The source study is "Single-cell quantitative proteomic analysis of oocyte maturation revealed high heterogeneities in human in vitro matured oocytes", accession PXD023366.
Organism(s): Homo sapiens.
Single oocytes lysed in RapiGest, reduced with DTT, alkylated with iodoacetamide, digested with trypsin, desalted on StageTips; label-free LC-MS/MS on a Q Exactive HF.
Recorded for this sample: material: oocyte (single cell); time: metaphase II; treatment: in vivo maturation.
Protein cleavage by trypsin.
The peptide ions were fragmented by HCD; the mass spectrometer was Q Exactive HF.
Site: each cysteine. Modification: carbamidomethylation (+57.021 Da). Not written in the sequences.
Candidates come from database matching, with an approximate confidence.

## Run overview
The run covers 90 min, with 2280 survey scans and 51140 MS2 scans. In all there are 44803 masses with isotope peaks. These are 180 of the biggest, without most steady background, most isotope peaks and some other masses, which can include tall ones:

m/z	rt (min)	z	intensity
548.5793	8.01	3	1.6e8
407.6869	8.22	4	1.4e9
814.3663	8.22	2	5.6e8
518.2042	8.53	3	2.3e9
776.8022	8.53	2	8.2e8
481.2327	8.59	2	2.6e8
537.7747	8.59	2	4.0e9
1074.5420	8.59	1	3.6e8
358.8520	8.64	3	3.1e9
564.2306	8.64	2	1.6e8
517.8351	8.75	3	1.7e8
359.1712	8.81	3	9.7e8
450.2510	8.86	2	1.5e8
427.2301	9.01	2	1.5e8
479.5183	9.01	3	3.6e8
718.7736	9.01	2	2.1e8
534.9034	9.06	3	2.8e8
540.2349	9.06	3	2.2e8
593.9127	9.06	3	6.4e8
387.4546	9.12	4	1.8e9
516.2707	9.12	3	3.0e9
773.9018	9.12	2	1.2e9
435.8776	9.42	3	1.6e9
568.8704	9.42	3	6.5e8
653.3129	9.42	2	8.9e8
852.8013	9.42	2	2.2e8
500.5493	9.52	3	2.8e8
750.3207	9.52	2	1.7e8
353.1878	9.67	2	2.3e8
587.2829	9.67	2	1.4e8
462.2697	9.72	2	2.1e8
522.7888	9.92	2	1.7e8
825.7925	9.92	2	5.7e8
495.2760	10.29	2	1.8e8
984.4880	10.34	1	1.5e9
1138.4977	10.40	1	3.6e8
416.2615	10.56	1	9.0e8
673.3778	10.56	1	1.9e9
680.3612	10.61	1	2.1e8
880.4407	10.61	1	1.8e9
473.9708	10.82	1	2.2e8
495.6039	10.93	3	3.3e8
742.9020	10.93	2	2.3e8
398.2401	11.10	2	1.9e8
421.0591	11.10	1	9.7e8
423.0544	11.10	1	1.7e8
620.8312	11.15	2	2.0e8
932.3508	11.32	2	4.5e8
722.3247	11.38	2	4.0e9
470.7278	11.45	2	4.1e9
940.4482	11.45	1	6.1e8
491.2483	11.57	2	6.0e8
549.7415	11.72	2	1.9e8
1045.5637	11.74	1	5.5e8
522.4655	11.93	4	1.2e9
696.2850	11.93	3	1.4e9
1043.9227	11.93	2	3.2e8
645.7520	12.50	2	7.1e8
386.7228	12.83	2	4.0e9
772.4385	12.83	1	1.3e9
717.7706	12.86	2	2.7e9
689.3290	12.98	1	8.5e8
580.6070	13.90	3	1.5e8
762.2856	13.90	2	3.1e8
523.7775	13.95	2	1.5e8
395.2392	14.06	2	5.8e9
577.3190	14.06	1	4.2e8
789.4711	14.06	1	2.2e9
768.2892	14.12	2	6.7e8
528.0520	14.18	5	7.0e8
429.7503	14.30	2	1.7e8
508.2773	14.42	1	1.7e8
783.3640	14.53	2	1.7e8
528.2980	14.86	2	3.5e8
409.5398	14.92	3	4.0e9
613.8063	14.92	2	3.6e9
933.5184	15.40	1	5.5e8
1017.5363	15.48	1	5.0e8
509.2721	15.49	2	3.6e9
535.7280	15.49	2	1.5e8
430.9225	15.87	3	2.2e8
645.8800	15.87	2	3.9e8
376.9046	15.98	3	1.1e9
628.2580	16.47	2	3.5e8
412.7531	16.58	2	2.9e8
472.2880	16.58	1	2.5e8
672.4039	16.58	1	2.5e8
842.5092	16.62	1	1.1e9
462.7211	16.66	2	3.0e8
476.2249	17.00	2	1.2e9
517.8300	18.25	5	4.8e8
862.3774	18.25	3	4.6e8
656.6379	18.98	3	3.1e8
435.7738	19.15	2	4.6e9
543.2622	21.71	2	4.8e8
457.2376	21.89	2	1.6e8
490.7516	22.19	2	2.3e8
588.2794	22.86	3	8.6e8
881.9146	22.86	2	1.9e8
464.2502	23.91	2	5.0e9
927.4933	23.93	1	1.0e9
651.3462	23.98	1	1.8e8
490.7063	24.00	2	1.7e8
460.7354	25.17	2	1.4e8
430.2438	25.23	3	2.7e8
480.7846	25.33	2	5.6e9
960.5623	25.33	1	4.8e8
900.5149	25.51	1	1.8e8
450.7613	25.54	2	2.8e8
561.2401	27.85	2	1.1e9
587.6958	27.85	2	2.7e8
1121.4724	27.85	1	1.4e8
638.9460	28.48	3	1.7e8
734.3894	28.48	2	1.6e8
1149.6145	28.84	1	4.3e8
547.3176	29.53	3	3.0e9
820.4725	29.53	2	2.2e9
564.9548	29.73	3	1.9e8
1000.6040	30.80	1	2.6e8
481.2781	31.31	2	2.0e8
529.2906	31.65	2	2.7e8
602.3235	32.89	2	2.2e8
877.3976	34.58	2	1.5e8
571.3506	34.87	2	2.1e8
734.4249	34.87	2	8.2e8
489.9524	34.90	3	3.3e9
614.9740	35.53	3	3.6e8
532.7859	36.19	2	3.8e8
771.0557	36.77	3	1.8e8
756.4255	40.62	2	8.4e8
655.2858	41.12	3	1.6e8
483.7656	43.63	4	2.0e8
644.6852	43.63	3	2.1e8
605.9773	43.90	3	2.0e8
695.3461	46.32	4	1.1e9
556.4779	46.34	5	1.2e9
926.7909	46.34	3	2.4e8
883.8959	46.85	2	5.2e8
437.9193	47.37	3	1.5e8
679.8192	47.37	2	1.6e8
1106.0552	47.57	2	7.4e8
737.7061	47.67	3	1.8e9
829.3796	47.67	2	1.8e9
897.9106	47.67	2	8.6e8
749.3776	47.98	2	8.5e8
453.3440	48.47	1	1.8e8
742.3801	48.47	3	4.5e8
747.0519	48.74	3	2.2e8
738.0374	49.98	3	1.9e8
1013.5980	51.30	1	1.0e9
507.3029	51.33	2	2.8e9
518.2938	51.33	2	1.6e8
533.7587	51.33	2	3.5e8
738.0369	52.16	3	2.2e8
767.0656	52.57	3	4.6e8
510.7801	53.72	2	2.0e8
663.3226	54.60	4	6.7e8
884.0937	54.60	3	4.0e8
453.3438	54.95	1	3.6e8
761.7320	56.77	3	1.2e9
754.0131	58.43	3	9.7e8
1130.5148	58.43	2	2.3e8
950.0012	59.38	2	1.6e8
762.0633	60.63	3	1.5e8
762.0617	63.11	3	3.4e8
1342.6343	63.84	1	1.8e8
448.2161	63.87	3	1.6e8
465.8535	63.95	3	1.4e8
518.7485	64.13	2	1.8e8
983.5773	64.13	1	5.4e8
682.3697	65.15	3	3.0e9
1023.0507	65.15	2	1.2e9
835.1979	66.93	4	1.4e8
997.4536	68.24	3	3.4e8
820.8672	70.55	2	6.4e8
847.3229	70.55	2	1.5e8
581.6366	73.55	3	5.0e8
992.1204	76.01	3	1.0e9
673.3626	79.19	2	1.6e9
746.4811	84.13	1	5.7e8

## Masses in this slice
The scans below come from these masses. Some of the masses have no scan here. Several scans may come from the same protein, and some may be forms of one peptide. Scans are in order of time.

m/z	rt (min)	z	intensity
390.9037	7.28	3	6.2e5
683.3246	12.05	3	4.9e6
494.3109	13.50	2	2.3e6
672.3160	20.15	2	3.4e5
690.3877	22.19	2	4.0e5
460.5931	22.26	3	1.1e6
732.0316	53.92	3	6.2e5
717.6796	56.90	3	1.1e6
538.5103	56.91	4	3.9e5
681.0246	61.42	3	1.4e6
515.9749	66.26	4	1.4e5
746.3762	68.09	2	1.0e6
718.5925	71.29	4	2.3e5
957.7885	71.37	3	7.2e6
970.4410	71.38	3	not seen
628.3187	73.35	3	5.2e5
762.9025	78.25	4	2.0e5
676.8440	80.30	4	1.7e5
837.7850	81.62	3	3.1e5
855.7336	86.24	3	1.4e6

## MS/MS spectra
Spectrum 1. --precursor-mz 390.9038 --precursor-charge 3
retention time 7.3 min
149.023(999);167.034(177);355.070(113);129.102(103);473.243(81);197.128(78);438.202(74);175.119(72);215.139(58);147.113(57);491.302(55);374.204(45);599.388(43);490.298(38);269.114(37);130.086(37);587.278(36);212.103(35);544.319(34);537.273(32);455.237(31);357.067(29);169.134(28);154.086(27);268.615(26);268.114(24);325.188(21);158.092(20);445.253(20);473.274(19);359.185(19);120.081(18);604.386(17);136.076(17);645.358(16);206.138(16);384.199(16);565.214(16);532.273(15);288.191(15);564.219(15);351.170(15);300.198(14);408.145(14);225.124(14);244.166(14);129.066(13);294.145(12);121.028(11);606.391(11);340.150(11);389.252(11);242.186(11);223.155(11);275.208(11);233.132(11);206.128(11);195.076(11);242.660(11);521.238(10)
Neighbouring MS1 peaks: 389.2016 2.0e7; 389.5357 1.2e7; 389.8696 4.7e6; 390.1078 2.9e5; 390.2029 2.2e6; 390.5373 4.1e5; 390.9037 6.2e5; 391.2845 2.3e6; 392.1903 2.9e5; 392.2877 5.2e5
Marked peaks: 147.113 is y1 +K; 275.208 is y2 +K; 599.388 is y5 +PNL; 300.198 is y5^2; 473.243 is b5; 129.102 is y1-18; 130.086 is y1-17; 455.237 is b5-18; 445.253 is a5
Best candidate: RAASSVPNLKK (90%)

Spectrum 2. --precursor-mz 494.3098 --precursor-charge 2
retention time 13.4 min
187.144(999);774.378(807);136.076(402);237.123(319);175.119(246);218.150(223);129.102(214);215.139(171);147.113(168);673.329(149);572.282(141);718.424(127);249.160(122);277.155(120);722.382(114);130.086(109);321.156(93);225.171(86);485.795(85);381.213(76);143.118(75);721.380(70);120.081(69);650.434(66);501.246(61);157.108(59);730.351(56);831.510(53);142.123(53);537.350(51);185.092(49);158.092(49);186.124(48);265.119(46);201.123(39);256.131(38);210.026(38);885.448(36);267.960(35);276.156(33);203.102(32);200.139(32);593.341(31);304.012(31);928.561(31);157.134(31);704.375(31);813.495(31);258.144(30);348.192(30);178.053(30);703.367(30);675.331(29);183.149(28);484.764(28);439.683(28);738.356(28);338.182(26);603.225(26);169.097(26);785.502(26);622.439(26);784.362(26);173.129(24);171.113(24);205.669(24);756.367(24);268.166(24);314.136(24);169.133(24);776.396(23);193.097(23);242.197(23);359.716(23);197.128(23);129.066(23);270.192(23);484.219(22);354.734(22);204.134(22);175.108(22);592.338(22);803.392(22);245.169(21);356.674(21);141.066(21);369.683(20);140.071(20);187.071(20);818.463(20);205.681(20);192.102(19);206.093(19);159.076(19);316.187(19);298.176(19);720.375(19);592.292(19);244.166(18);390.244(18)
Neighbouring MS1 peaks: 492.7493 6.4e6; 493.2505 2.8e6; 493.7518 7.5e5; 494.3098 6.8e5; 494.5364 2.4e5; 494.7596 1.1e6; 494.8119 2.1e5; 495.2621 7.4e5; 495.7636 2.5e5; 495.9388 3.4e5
Marked peaks: 175.119 is y1 +R; 338.182 is y2 +Y; 718.424 is y6; 359.716 is y6^2; 831.510 is y7 +I; 270.192 is b2 +RI; 537.350 is b5 +PAV; 650.434 is b6 +I; 813.495 is b7 +Y; 157.108 is y1-18; 158.092 is y1-17; 321.156 is y2-17; 242.197 is a2; 622.439 is a6; 785.502 is a7; 485.795 is p-17^2; 136.076 is imm Y
Best candidate: RIPAVIYR (98%)

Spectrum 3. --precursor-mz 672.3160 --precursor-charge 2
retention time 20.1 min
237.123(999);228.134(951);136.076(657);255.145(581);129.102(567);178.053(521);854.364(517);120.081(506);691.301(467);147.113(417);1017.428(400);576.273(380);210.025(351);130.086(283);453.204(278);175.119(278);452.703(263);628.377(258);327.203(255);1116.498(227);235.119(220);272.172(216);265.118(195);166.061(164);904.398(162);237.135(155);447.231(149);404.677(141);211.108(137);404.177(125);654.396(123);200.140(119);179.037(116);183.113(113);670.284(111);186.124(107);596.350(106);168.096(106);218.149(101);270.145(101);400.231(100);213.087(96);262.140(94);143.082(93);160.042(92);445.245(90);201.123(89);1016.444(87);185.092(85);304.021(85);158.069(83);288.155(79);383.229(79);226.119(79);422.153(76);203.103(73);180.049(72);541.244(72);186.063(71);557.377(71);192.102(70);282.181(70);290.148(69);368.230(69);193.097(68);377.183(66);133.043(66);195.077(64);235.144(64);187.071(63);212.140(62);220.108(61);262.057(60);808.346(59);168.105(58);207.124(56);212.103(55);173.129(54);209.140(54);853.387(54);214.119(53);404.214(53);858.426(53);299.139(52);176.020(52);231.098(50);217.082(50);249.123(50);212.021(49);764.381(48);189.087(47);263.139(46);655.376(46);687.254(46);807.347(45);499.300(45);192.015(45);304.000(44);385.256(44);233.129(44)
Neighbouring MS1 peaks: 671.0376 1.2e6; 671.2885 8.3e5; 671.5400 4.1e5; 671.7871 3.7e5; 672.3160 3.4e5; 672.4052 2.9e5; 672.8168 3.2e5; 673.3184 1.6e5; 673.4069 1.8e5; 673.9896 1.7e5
Marked peaks: 175.119 is y1 +R; 447.231 is y5; 576.273 is y6 +E; 691.301 is y7 +N(deam); 854.364 is y8 +Y; 1017.428 is y9 +Y; 1116.498 is y10 +V; 228.134 is b2 +IN; 327.203 is b3 +V; 211.108 is b2-17; 200.140 is a2; 377.183 is int NVY; 136.076 is imm Y
Best candidate: INVYYN(deam)EASGGR (99%)

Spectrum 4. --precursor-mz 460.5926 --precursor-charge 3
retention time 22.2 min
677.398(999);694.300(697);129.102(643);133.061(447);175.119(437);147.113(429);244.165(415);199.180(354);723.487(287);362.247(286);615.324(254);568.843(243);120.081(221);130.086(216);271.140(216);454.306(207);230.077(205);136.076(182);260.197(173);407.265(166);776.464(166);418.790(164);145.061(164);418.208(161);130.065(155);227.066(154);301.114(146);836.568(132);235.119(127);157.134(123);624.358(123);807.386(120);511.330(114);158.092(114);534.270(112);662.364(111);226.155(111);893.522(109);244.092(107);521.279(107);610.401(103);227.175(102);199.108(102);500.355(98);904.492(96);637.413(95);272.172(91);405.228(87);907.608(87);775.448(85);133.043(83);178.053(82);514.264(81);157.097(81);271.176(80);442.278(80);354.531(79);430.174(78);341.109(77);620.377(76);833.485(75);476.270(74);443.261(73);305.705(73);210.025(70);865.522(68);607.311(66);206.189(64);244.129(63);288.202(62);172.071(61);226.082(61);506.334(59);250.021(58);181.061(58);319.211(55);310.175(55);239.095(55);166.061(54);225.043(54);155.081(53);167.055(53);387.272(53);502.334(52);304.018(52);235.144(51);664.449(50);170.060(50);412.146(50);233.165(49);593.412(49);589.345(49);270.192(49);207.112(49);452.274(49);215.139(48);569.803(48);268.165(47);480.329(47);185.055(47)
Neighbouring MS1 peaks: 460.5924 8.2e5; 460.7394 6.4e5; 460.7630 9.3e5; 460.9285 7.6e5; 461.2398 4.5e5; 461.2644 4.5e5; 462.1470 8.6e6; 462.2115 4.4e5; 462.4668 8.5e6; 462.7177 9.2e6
Marked peaks: 147.113 is y1 +K; 244.165 is y2 +P; 454.306 is y4 +PL; 610.401 is y5 +R; 305.705 is y5^2; 723.487 is y6 +I; 362.247 is y6^2; 836.568 is y7 +I; 418.790 is y7^2; 907.608 is y8 +A; 511.330 is y9^2 +N; 568.843 is y10^2 +D; 244.092 is b2 +DQ; 129.102 is y1-18; 130.086 is y1-17; 226.155 is y2-18; 624.358 is y11-17^2; 226.082 is b2-18; 227.066 is b2-17; 341.109 is b3-18; 301.114 is int DNA; 480.329 is int IIRP
Best candidate: DQDNAIIRPLPK (99%)

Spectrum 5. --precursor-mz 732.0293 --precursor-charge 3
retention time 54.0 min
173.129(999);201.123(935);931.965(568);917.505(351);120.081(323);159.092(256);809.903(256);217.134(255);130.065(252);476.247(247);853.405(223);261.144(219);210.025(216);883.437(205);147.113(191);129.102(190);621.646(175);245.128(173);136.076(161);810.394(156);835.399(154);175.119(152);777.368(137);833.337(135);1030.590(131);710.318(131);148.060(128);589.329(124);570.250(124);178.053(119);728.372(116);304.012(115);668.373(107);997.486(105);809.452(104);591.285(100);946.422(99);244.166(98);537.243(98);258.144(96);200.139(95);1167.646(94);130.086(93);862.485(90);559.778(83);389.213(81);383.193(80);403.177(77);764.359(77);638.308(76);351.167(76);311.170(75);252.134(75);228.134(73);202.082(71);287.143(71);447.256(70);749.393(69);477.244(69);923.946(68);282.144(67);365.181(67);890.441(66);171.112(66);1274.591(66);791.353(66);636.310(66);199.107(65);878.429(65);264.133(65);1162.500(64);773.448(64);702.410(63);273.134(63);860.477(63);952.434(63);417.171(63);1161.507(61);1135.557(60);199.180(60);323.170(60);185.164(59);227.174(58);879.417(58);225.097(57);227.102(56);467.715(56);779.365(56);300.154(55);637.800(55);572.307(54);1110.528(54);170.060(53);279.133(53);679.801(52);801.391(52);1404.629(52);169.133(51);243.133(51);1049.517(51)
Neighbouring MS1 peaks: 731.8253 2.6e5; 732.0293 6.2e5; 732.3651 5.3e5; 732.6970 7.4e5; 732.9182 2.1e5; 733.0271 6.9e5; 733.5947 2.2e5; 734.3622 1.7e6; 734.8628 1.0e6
Marked peaks: 147.113 is y1 +K; 389.213 is y3 +NQ; 476.247 is y4 +S; 589.329 is y5 +L; 702.410 is y6 +L; 773.448 is y7 +A; 860.477 is y8 +S; 917.505 is y9 +G; 1030.590 is y10 +L; 1167.646 is y11 +H; 728.372 is y13^2 +CQ; 809.903 is y14^2 +Y; 883.437 is y15^2 +F; 931.965 is y16^2 +P; 621.646 is y16^3; 997.486 is y17^2 +M; 201.123 is b2 +SL; 129.102 is y1-18; 130.086 is y1-17; 258.144 is y2-17; 572.307 is y5-17; 801.391 is y14-17^2; 173.129 is a2; 171.112 is int LG; 199.180 is int LL-28; 202.082 is int SN; 217.134 is int PF-28; 227.174 is int LL; 245.128 is int PF; 833.337 is int PFYCQH; 120.081 is imm F; 136.076 is imm Y
Best candidate: SLMPFYCQHLGSALLSNQK (99%)

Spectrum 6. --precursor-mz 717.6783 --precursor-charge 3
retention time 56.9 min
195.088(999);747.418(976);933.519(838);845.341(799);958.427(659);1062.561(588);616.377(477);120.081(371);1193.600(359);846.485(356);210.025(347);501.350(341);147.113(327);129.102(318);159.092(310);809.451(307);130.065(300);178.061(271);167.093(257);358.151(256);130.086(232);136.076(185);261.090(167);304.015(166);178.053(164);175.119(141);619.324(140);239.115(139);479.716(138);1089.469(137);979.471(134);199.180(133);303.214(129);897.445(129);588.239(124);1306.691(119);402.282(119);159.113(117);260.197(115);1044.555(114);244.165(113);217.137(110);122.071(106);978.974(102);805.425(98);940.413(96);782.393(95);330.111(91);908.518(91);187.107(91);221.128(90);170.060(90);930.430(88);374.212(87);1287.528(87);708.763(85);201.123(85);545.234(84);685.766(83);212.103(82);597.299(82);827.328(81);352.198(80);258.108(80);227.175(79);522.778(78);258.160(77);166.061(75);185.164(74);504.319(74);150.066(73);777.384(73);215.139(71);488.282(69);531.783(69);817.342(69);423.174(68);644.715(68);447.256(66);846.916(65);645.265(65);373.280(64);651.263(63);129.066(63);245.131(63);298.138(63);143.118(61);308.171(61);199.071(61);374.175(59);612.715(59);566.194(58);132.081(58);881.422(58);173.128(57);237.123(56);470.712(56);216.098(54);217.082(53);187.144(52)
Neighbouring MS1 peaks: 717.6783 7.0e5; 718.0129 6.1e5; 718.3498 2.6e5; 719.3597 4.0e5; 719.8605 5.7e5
Marked peaks: 147.113 is y1 +K; 303.214 is y2 +R; 402.282 is y3 +V; 501.350 is y4 +V; 616.377 is y5 +D; 747.418 is y6 +M; 374.212 is y6^2; 846.485 is y7 +V; 933.519 is y8 +S; 1062.561 is y9 +E; 531.783 is y9^2; 1193.600 is y10 +M; 597.299 is y10^2; 1306.691 is y11 +L; 782.393 is y14^2 +GAE; 846.916 is y15^2 +E; 897.445 is y16^2 +T; 978.974 is y17^2 +Y; 195.088 is b2 +GH; 358.151 is b3 +Y; 588.239 is b5 +TE; 645.265 is b6 +G; 845.341 is b8 +AE; 423.174 is b8^2; 958.427 is b9 +L; 479.716 is b9^2; 1089.469 is b10 +M; 545.234 is b10^2; 129.102 is y1-18; 130.086 is y1-17; 1044.555 is y9-18; 522.778 is y9-18^2; 827.328 is b8-18; 940.413 is b9-18; 470.712 is b9-18^2; 1287.528 is b12-18; 167.093 is a2; 817.342 is a8; 930.430 is a9; 129.066 is int GA; 159.113 is int SV-28; 187.107 is int SV; 199.071 is int ES-18; 217.082 is int ES; 217.137 is int LM-28; 245.131 is int LM; 258.108 is int EGA; 261.090 is int ME; 374.175 is int ELM; 136.076 is imm Y; 979.471 is y17^2 iso1
Best candidate: GHYTEGAELMESVMDVVRK (99%)

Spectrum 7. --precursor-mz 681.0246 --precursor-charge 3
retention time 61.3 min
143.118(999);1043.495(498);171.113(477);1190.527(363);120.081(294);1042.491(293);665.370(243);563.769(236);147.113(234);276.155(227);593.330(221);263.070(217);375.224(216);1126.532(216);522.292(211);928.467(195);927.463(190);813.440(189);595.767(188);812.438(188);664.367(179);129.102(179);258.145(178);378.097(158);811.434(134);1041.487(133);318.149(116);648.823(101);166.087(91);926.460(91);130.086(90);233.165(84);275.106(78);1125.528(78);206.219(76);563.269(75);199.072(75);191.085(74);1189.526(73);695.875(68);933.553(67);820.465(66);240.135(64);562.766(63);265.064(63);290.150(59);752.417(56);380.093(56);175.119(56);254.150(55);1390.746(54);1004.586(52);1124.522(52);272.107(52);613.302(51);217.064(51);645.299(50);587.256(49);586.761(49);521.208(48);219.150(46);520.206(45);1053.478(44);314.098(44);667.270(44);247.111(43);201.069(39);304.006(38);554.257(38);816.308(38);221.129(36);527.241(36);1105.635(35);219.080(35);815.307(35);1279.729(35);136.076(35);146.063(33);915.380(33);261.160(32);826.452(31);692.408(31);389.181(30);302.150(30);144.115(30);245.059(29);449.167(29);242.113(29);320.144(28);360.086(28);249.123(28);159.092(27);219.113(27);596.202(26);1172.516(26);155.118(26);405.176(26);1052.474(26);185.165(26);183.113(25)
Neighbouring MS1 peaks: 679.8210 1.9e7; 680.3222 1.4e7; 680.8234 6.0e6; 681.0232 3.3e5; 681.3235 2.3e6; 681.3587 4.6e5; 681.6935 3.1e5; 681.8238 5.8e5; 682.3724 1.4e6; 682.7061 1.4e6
Marked peaks: 175.119 is y1 +R; 692.408 is y5; 820.465 is y6 +Q; 933.553 is y7 +I; 1004.586 is y8 +A; 1105.635 is y9 +T; 1390.746 is y12 +GNN; 695.875 is y12^2; 752.417 is y13^2 +I; 219.080 is b2 +MS; 201.069 is b2-18; 272.107 is b3-18; 191.085 is a2; 120.081 is imm F
Best candidate: MSATFIGNNTAIQELFKR (90%)
Likely also present: AVM(ox)DDFAAFVEK [z=2] - 147.113 is y1; 171.113 is b2; 276.155 is y2; 318.149 is b3; 375.224 is y3; 522.292 is y4; 593.330 is y5; 664.367 is y6; 811.434 is y7; 926.460 is y8; 1041.487 is y9

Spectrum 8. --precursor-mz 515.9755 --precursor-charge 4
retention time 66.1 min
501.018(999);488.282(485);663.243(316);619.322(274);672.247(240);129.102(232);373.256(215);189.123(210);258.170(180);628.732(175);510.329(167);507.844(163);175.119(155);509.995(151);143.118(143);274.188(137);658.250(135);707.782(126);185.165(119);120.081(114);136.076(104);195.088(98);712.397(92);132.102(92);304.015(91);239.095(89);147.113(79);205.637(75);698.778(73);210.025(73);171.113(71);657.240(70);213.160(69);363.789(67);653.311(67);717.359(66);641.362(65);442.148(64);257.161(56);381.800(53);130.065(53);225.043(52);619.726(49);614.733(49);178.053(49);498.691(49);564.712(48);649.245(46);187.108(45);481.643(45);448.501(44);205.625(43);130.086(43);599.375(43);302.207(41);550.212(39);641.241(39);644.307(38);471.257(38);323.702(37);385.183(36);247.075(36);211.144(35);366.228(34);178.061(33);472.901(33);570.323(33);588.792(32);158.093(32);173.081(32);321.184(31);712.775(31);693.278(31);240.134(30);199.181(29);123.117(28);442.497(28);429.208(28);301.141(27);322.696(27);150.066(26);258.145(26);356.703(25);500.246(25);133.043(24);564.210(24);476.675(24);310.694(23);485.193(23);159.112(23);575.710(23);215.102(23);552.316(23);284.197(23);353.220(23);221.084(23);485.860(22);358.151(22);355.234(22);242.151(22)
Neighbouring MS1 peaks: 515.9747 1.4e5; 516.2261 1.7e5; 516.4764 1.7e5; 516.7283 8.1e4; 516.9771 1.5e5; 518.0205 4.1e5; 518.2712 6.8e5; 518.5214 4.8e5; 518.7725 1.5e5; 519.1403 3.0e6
Marked peaks: 175.119 is y1 +R; 274.188 is y2 +V; 373.256 is y3 +V; 488.282 is y4 +D; 619.322 is y5 +M; 195.088 is b2 +GH; 358.151 is b3 +Y; 442.148 is b8^2; 498.691 is b9^2 +L; 564.210 is b10^2 +M; 628.732 is b11^2 +E; 672.247 is b12^2 +S; 158.093 is y1-17; 257.161 is y2-17; 471.257 is y4-17; 619.726 is b11-18^2; 663.243 is b12-18^2; 712.775 is b13-18^2; 136.076 is imm Y
Best candidate: GHYTEGAELMESVMDVVR with a calcium ion in place of two protons (+37.947 Da); the site is not settled (90%)

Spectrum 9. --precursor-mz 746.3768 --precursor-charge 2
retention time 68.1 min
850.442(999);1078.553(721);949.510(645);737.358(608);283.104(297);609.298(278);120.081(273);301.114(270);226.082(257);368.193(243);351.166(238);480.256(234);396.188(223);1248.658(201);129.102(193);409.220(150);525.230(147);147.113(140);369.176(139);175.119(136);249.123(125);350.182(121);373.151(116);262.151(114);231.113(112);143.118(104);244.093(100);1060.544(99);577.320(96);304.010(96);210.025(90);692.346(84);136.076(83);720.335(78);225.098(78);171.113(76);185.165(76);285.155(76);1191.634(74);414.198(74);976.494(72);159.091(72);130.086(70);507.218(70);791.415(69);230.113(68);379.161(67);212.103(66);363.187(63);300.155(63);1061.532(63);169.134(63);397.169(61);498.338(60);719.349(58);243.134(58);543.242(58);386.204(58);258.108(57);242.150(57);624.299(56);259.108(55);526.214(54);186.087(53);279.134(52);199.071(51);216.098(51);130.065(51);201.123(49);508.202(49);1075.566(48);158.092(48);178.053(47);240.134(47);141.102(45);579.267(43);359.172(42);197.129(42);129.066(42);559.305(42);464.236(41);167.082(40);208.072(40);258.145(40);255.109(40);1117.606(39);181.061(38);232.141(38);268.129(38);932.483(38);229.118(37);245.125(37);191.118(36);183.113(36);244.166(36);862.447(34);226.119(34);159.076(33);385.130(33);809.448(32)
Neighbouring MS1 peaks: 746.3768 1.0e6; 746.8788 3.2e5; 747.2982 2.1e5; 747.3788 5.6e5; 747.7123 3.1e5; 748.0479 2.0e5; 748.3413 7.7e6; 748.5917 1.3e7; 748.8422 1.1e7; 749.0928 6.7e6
Marked peaks: 175.119 is y1 +R; 262.151 is y2 +S; 409.220 is y3 +F; 480.256 is y4 +A; 609.298 is y5 +E; 737.358 is y6 +Q; 850.442 is y7 +L; 949.510 is y8 +V; 1078.553 is y9 +E; 1191.634 is y10 +L; 1248.658 is y11 +G; 244.093 is b2 +EN; 301.114 is b3 +G; 414.198 is b4 +L; 543.242 is b5 +E; 158.092 is y1-17; 245.125 is y2-17; 719.349 is y6-18; 720.335 is y6-17; 932.483 is y8-17; 1060.544 is y9-18; 1061.532 is y9-17; 226.082 is b2-18; 283.104 is b3-18; 396.188 is b4-18; 397.169 is b4-17; 525.230 is b5-18; 526.214 is b5-17; 624.299 is b6-18; 216.098 is a2; 386.204 is a4; 143.118 is int GL-28; 171.113 is int GL; 201.123 is int EV-28; 229.118 is int EV; 230.113 is int QE-28; 242.150 is int LQ; 243.134 is int LE; 258.108 is int QE; 285.155 is int NGL; 300.155 is int GLE; 120.081 is imm F
Best candidate: ENGLEVLQEAFSR (99%)

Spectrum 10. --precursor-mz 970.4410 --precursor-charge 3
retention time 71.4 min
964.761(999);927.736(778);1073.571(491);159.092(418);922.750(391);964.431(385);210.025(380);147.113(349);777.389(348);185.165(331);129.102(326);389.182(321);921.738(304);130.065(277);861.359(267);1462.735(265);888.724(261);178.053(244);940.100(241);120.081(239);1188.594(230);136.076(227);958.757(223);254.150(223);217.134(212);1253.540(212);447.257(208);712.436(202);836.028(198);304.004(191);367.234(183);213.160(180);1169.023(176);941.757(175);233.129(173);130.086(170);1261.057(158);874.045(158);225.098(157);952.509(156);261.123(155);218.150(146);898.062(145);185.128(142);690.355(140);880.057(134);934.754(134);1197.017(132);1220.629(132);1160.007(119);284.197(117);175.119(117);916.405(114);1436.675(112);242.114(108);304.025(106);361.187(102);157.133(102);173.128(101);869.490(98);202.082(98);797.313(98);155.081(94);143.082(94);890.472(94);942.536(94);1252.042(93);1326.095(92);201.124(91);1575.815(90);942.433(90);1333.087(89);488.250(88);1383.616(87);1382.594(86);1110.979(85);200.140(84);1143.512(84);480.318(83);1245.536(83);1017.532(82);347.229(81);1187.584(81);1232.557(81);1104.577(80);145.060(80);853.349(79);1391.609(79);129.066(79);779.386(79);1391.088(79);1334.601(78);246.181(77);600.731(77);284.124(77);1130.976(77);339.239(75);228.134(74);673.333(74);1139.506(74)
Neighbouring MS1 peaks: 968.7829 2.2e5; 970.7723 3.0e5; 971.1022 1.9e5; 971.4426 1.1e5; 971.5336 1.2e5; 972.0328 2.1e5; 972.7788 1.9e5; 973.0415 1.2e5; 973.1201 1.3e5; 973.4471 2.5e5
Marked peaks: no ion series assigned
Best candidate: no peptide assigned

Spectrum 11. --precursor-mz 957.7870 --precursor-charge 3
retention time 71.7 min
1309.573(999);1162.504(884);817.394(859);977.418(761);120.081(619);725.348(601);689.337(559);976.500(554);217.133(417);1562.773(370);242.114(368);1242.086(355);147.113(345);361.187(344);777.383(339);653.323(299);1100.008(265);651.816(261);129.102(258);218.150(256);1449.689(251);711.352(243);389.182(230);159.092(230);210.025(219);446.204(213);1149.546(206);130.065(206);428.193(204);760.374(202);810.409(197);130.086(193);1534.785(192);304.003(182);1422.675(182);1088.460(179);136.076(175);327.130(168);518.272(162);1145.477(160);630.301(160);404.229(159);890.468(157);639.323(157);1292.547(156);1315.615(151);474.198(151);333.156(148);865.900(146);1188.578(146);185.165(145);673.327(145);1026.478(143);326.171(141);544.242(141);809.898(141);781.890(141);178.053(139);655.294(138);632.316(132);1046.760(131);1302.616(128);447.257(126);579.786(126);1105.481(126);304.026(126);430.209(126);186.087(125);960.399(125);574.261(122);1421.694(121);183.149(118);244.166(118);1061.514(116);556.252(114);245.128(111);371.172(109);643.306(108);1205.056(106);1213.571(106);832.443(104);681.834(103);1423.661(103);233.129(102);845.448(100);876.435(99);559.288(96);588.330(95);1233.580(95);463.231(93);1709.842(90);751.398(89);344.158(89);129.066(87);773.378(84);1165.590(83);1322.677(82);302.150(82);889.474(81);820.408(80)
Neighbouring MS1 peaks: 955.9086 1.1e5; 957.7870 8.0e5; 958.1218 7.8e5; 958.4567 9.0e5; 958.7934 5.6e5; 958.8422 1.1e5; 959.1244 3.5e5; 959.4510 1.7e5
Marked peaks: 147.113 is y1 +K; 218.150 is y2 +A; 404.229 is y3 +W; 518.272 is y4 +N; 632.316 is y5 +N; 689.337 is y6 +G; 760.374 is y7 +A; 817.394 is y8 +G; 977.418 is y9 +C; 1105.481 is y10 +Q; 1162.504 is y11 +G; 1309.573 is y12 +F; 655.294 is y12^2; 1026.478 is y18^2; 1100.008 is y19^2 +F; 1149.546 is y20^2 +V; 1213.571 is y21^2 +Q; 1242.086 is y22^2 +G; 1315.615 is y23^2 +F; 242.114 is b3 +SGP; 389.182 is b4 +F; 446.204 is b5 +G; 574.261 is b6 +Q; 673.327 is b7 +V; 976.500 is b9 +FR; 1188.578 is b11 +PD; 1302.616 is b12 +N; 651.816 is b12^2; 1449.689 is b13 +F; 725.348 is b13^2; 1562.773 is b14 +I; 781.890 is b14^2; 1709.842 is b15 +F; 129.102 is y1-18; 130.086 is y1-17; 960.399 is y9-17; 1088.460 is y10-17; 1145.477 is y11-17; 1292.547 is y12-17; 1205.056 is y21-17^2; 1233.580 is y22-17^2; 371.172 is b4-18; 428.193 is b5-18; 556.252 is b6-18; 643.306 is b12-17^2; 773.378 is b14-17^2; 361.187 is a4; 1421.694 is a13; 1534.785 is a14; 129.066 is int GA; 186.087 is int GQ; 217.133 is int PF-28; 245.128 is int PF; 302.150 is int GPF; 327.130 is int PDN; 333.156 is int FGQ; 430.209 is int PFGQ; 474.198 is int PDNF; 120.081 is imm F; 159.092 is imm W
Best candidate: SGPFGQVFRPDNFIFGQCGAGNNWAK (99%)

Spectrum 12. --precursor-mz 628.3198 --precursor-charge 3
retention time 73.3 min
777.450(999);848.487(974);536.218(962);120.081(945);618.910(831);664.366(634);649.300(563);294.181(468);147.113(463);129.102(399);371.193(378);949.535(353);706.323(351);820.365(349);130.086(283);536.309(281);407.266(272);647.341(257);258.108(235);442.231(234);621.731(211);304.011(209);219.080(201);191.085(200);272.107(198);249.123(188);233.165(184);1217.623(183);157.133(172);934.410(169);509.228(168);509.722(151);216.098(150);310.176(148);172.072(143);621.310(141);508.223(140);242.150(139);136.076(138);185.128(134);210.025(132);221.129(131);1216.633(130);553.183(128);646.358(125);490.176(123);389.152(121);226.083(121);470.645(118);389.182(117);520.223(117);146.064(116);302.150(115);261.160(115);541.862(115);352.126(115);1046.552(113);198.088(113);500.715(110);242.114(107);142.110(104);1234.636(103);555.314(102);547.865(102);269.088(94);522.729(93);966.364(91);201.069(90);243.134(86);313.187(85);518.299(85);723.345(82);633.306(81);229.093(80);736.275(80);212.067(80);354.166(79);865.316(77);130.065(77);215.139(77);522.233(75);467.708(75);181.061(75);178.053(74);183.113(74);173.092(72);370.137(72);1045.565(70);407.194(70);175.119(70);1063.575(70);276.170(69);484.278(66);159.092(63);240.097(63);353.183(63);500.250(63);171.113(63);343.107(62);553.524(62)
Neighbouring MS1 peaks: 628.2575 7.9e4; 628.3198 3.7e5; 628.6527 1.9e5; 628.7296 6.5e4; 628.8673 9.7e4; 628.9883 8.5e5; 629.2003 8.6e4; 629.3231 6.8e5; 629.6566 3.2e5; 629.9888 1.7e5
Marked peaks: 147.113 is y1 +K; 294.181 is y2 +F; 407.266 is y3 +L; 536.309 is y4 +E; 664.366 is y5 +Q; 777.450 is y6 +I; 848.487 is y7 +A; 949.535 is y8 +T; 1063.575 is y9 +N; 1234.636 is y11 +GN; 389.152 is b4; 536.218 is b5 +F; 649.300 is b6 +I; 706.323 is b7 +G; 820.365 is b8 +N; 934.410 is b9 +N; 129.102 is y1-18; 130.086 is y1-17; 276.170 is y2-18; 518.299 is y4-18; 646.358 is y5-18; 647.341 is y5-17; 1045.565 is y9-18; 1046.552 is y9-17; 1216.633 is y11-18; 1217.623 is y11-17; 242.114 is b3-64; 508.223 is a5; 621.310 is a6; 157.133 is int AI-28; 171.113 is int IG; 172.072 is int GN; 173.092 is int TA; 185.128 is int AI; 198.088 is int NT-18; 215.139 is int EL-28; 216.098 is int NT; 229.093 is int NN; 233.165 is int FI-28; 240.097 is int QE-18; 242.150 is int IQ; 243.134 is int EL; 258.108 is int QE; 261.160 is int FI; 302.150 is int AT(-h2o)F; 313.187 is int AIQ; 353.183 is int IQE-18; 371.193 is int IQE; 389.182 is int SAT(-h2o)F; 442.231 is int AIQE; 484.278 is int IQEL; 120.081 is imm F
Best candidate: M(ox)SAT(-h2o)FIGNNTAIQELFK (55%); else M(ox)S(-h2o)ATFIGNNTAIQELFK (35%); else anything else (10%)
The peaks do not settle the modification site.

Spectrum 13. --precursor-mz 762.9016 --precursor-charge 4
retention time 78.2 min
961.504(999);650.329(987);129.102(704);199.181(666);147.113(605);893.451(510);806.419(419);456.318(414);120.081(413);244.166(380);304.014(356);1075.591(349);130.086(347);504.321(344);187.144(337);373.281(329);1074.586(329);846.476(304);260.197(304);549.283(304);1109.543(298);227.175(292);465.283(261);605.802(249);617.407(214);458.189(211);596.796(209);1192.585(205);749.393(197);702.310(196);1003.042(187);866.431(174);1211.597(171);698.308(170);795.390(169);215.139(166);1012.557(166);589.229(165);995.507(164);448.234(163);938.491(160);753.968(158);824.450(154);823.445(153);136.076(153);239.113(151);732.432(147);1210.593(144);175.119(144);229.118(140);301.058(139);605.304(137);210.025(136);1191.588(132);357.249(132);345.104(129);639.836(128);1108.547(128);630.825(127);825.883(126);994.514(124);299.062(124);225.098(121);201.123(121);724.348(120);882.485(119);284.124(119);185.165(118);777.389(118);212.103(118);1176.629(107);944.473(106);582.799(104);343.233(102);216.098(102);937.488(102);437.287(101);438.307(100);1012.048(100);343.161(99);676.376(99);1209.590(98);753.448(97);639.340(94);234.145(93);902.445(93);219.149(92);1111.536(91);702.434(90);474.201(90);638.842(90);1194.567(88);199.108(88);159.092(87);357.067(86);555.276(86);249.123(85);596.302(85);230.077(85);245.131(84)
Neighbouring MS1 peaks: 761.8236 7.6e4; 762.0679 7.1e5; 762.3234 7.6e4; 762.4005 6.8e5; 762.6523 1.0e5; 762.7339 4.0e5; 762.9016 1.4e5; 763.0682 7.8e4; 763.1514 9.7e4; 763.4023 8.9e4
Marked peaks: 175.119 is y1 +R; 448.234 is y3 +CL; 549.283 is y4 +T; 650.329 is y5 +T; 749.393 is y6 +V; 806.419 is y7 +G; 893.451 is y8 +S; 215.139 is b2 +TL; 343.233 is b3 +K; 456.318 is b4 +L; 882.485 is b16^2; 1012.048 is b19^2 +SAT; 438.307 is b4-18; 1003.042 is b19-18^2; 187.144 is a2; 343.161 is int DLN; 136.076 is imm Y; 1012.557 is b19^2 iso1
Best candidate: TLKLPTPTYGDLNHLVSATMSGVTTCLR isolated at M+2 (90%)

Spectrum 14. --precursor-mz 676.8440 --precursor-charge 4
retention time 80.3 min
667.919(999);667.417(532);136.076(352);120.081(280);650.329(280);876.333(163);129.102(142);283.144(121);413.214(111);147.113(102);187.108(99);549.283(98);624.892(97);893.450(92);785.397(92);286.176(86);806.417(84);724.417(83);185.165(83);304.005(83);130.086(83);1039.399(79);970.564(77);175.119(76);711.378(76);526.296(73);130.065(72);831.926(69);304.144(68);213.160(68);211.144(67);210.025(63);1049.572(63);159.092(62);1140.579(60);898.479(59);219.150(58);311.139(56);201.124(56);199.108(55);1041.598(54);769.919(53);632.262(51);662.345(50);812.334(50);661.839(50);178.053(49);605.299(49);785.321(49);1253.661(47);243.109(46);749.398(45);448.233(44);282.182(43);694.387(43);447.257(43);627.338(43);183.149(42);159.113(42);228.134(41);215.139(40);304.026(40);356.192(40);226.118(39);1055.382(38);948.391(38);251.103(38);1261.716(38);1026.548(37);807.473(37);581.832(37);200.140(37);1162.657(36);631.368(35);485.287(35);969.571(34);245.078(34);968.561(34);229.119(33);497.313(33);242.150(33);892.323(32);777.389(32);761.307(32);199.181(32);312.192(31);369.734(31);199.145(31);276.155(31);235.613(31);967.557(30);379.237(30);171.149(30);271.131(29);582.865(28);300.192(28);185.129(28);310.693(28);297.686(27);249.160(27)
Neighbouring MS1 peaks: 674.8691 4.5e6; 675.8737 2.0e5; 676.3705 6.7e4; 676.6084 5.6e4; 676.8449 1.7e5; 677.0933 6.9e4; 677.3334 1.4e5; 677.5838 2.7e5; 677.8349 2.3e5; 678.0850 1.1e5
Marked peaks: 175.119 is y1 +R; 448.233 is y3 +CL; 549.283 is y4 +T; 650.329 is y5 +T; 749.398 is y6 +V; 806.417 is y7 +G; 893.450 is y8 +S; 211.144 is b2 +LP; 312.192 is b3 +T; 605.299 is b11^2; 661.839 is b12^2 +L; 711.378 is b13^2 +V; 831.926 is b16-18^2; 183.149 is a2; 136.076 is imm Y; 662.345 is b12^2 iso1
Best candidate: LPTPTYGDLNHLVSATMSGVTTCLR (99%)

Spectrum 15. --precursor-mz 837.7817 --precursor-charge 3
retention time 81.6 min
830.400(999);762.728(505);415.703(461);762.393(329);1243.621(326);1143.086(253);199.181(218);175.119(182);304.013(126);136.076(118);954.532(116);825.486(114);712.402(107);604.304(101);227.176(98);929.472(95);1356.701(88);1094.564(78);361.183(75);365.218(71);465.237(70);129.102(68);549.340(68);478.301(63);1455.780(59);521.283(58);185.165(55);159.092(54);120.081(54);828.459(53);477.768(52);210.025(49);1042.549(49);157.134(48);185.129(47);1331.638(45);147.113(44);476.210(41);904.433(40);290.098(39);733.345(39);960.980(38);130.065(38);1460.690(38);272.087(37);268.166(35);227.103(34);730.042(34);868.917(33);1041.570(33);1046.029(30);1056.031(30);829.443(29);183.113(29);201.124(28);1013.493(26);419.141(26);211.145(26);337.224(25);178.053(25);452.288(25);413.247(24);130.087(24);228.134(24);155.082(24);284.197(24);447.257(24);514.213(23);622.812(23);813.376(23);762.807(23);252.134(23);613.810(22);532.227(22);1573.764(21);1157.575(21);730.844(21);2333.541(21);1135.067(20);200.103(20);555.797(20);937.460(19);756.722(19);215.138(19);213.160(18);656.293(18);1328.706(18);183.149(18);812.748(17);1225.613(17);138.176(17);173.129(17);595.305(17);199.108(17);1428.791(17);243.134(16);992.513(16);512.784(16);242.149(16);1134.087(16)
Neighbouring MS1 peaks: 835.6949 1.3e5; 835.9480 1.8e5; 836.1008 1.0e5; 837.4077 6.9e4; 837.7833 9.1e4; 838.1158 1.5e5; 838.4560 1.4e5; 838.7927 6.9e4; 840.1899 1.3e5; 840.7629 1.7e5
Marked peaks: 175.119 is y1 +R; 361.183 is y3 +AD; 476.210 is y4 +D; 604.304 is y5 +K; 733.345 is y6 +E; 830.400 is y7 +P; 415.703 is y7^2; 929.472 is y8 +V; 465.237 is y8^2; 1042.549 is y9 +L; 1157.575 is y10 +D; 622.812 is y11^2 +S; 1331.638 is y12 +S; 1460.690 is y13 +E; 730.844 is y13^2; 1573.764 is y14 +L; 868.917 is y15^2 +Y; 904.433 is y16^2 +A; 960.980 is y17^2 +L; 1046.029 is y19^2 +GL; 1094.564 is y20^2 +P; 730.042 is y20^3; 1143.086 is y21^2 +P; 762.393 is y21^3; 227.176 is b2 +IL; 478.301 is b5 +PPG; 813.376 is y7-17; 613.810 is y11-18^2; 1134.087 is y21-18^2; 199.181 is a2; 155.082 is int PG; 157.134 is int LA-28; 183.149 is int LP-28; 185.129 is int LA; 185.165 is int LV-28; 199.108 is int PE-28; 211.145 is int LP; 213.160 is int LV; 215.138 is int LE-28; 227.103 is int PE; 243.134 is int LE; 252.134 is int PPG; 268.166 is int PGL; 272.087 is int SSD-18; 284.197 is int GLL; 290.098 is int SSD; 365.218 is int LPPG; 419.141 is int ESSD; 452.288 is int PGLLA; 549.340 is int PPGLLA; 136.076 is imm Y; 762.728 is y21^3 iso1
Best candidate: ILPPGLLAYLESSDLVPEKDADR (99%)

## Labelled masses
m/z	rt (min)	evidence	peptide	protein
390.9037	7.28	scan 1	RAASSVPNLKK	MAP1S
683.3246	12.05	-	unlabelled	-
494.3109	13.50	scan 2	RIPAVIYR	MTMR3
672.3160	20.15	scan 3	INVYYN(deam)EASGGR	TUBB8
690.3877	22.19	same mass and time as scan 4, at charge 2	DQDNAIIRPLPK	DNAJC13
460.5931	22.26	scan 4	DQDNAIIRPLPK	DNAJC13
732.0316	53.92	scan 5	SLMPFYCQHLGSALLSNQK	NLRP7
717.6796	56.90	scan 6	GHYTEGAELMESVMDVVRK	TUBB8
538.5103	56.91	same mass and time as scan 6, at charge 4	GHYTEGAELMESVMDVVRK	TUBB8
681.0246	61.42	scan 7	MSATFIGNNTAIQELFKR	TUBB8
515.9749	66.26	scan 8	GHYTEGAELMESVMDVVR with a calcium ion in place of two protons (+37.947 Da) (unlocalised)	TUBB8
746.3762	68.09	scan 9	ENGLEVLQEAFSR	DNAJC13
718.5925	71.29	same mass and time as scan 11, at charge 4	SGPFGQVFRPDNFIFGQCGAGNNWAK	TUBB8
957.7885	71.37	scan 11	SGPFGQVFRPDNFIFGQCGAGNNWAK	TUBB8
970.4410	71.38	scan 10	unlabelled	-
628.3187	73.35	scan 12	M(ox)SAT(-h2o)FIGNNTAIQELFK (site uncertain)	TUBB8
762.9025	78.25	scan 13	TLKLPTPTYGDLNHLVSATMSGVTTCLR isolated at M+2	TUBB8 (or a close relative)
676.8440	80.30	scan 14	LPTPTYGDLNHLVSATMSGVTTCLR	TUBB8 (or a close relative)
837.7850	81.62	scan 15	ILPPGLLAYLESSDLVPEKDADR	DNAJC13
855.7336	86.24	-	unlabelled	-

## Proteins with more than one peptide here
- Scans 3, 6, 7, 8, 11, 12, 13 and 14: 8 peptides of Tubulin beta-8 chain (TUBB8, Q3ZCM7). These scans cover residues 47-58, 78-122, 214-241 and 363-380 of its 444 residues. 2 of the peptides could also come from a close relative.
- Scans 4, 9 and 15: 3 peptides of DnaJ homolog subfamily C member 13 (DNAJC13, O75165). These scans cover residues 655-677, 1062-1073 and 1443-1455 of its 2243 residues.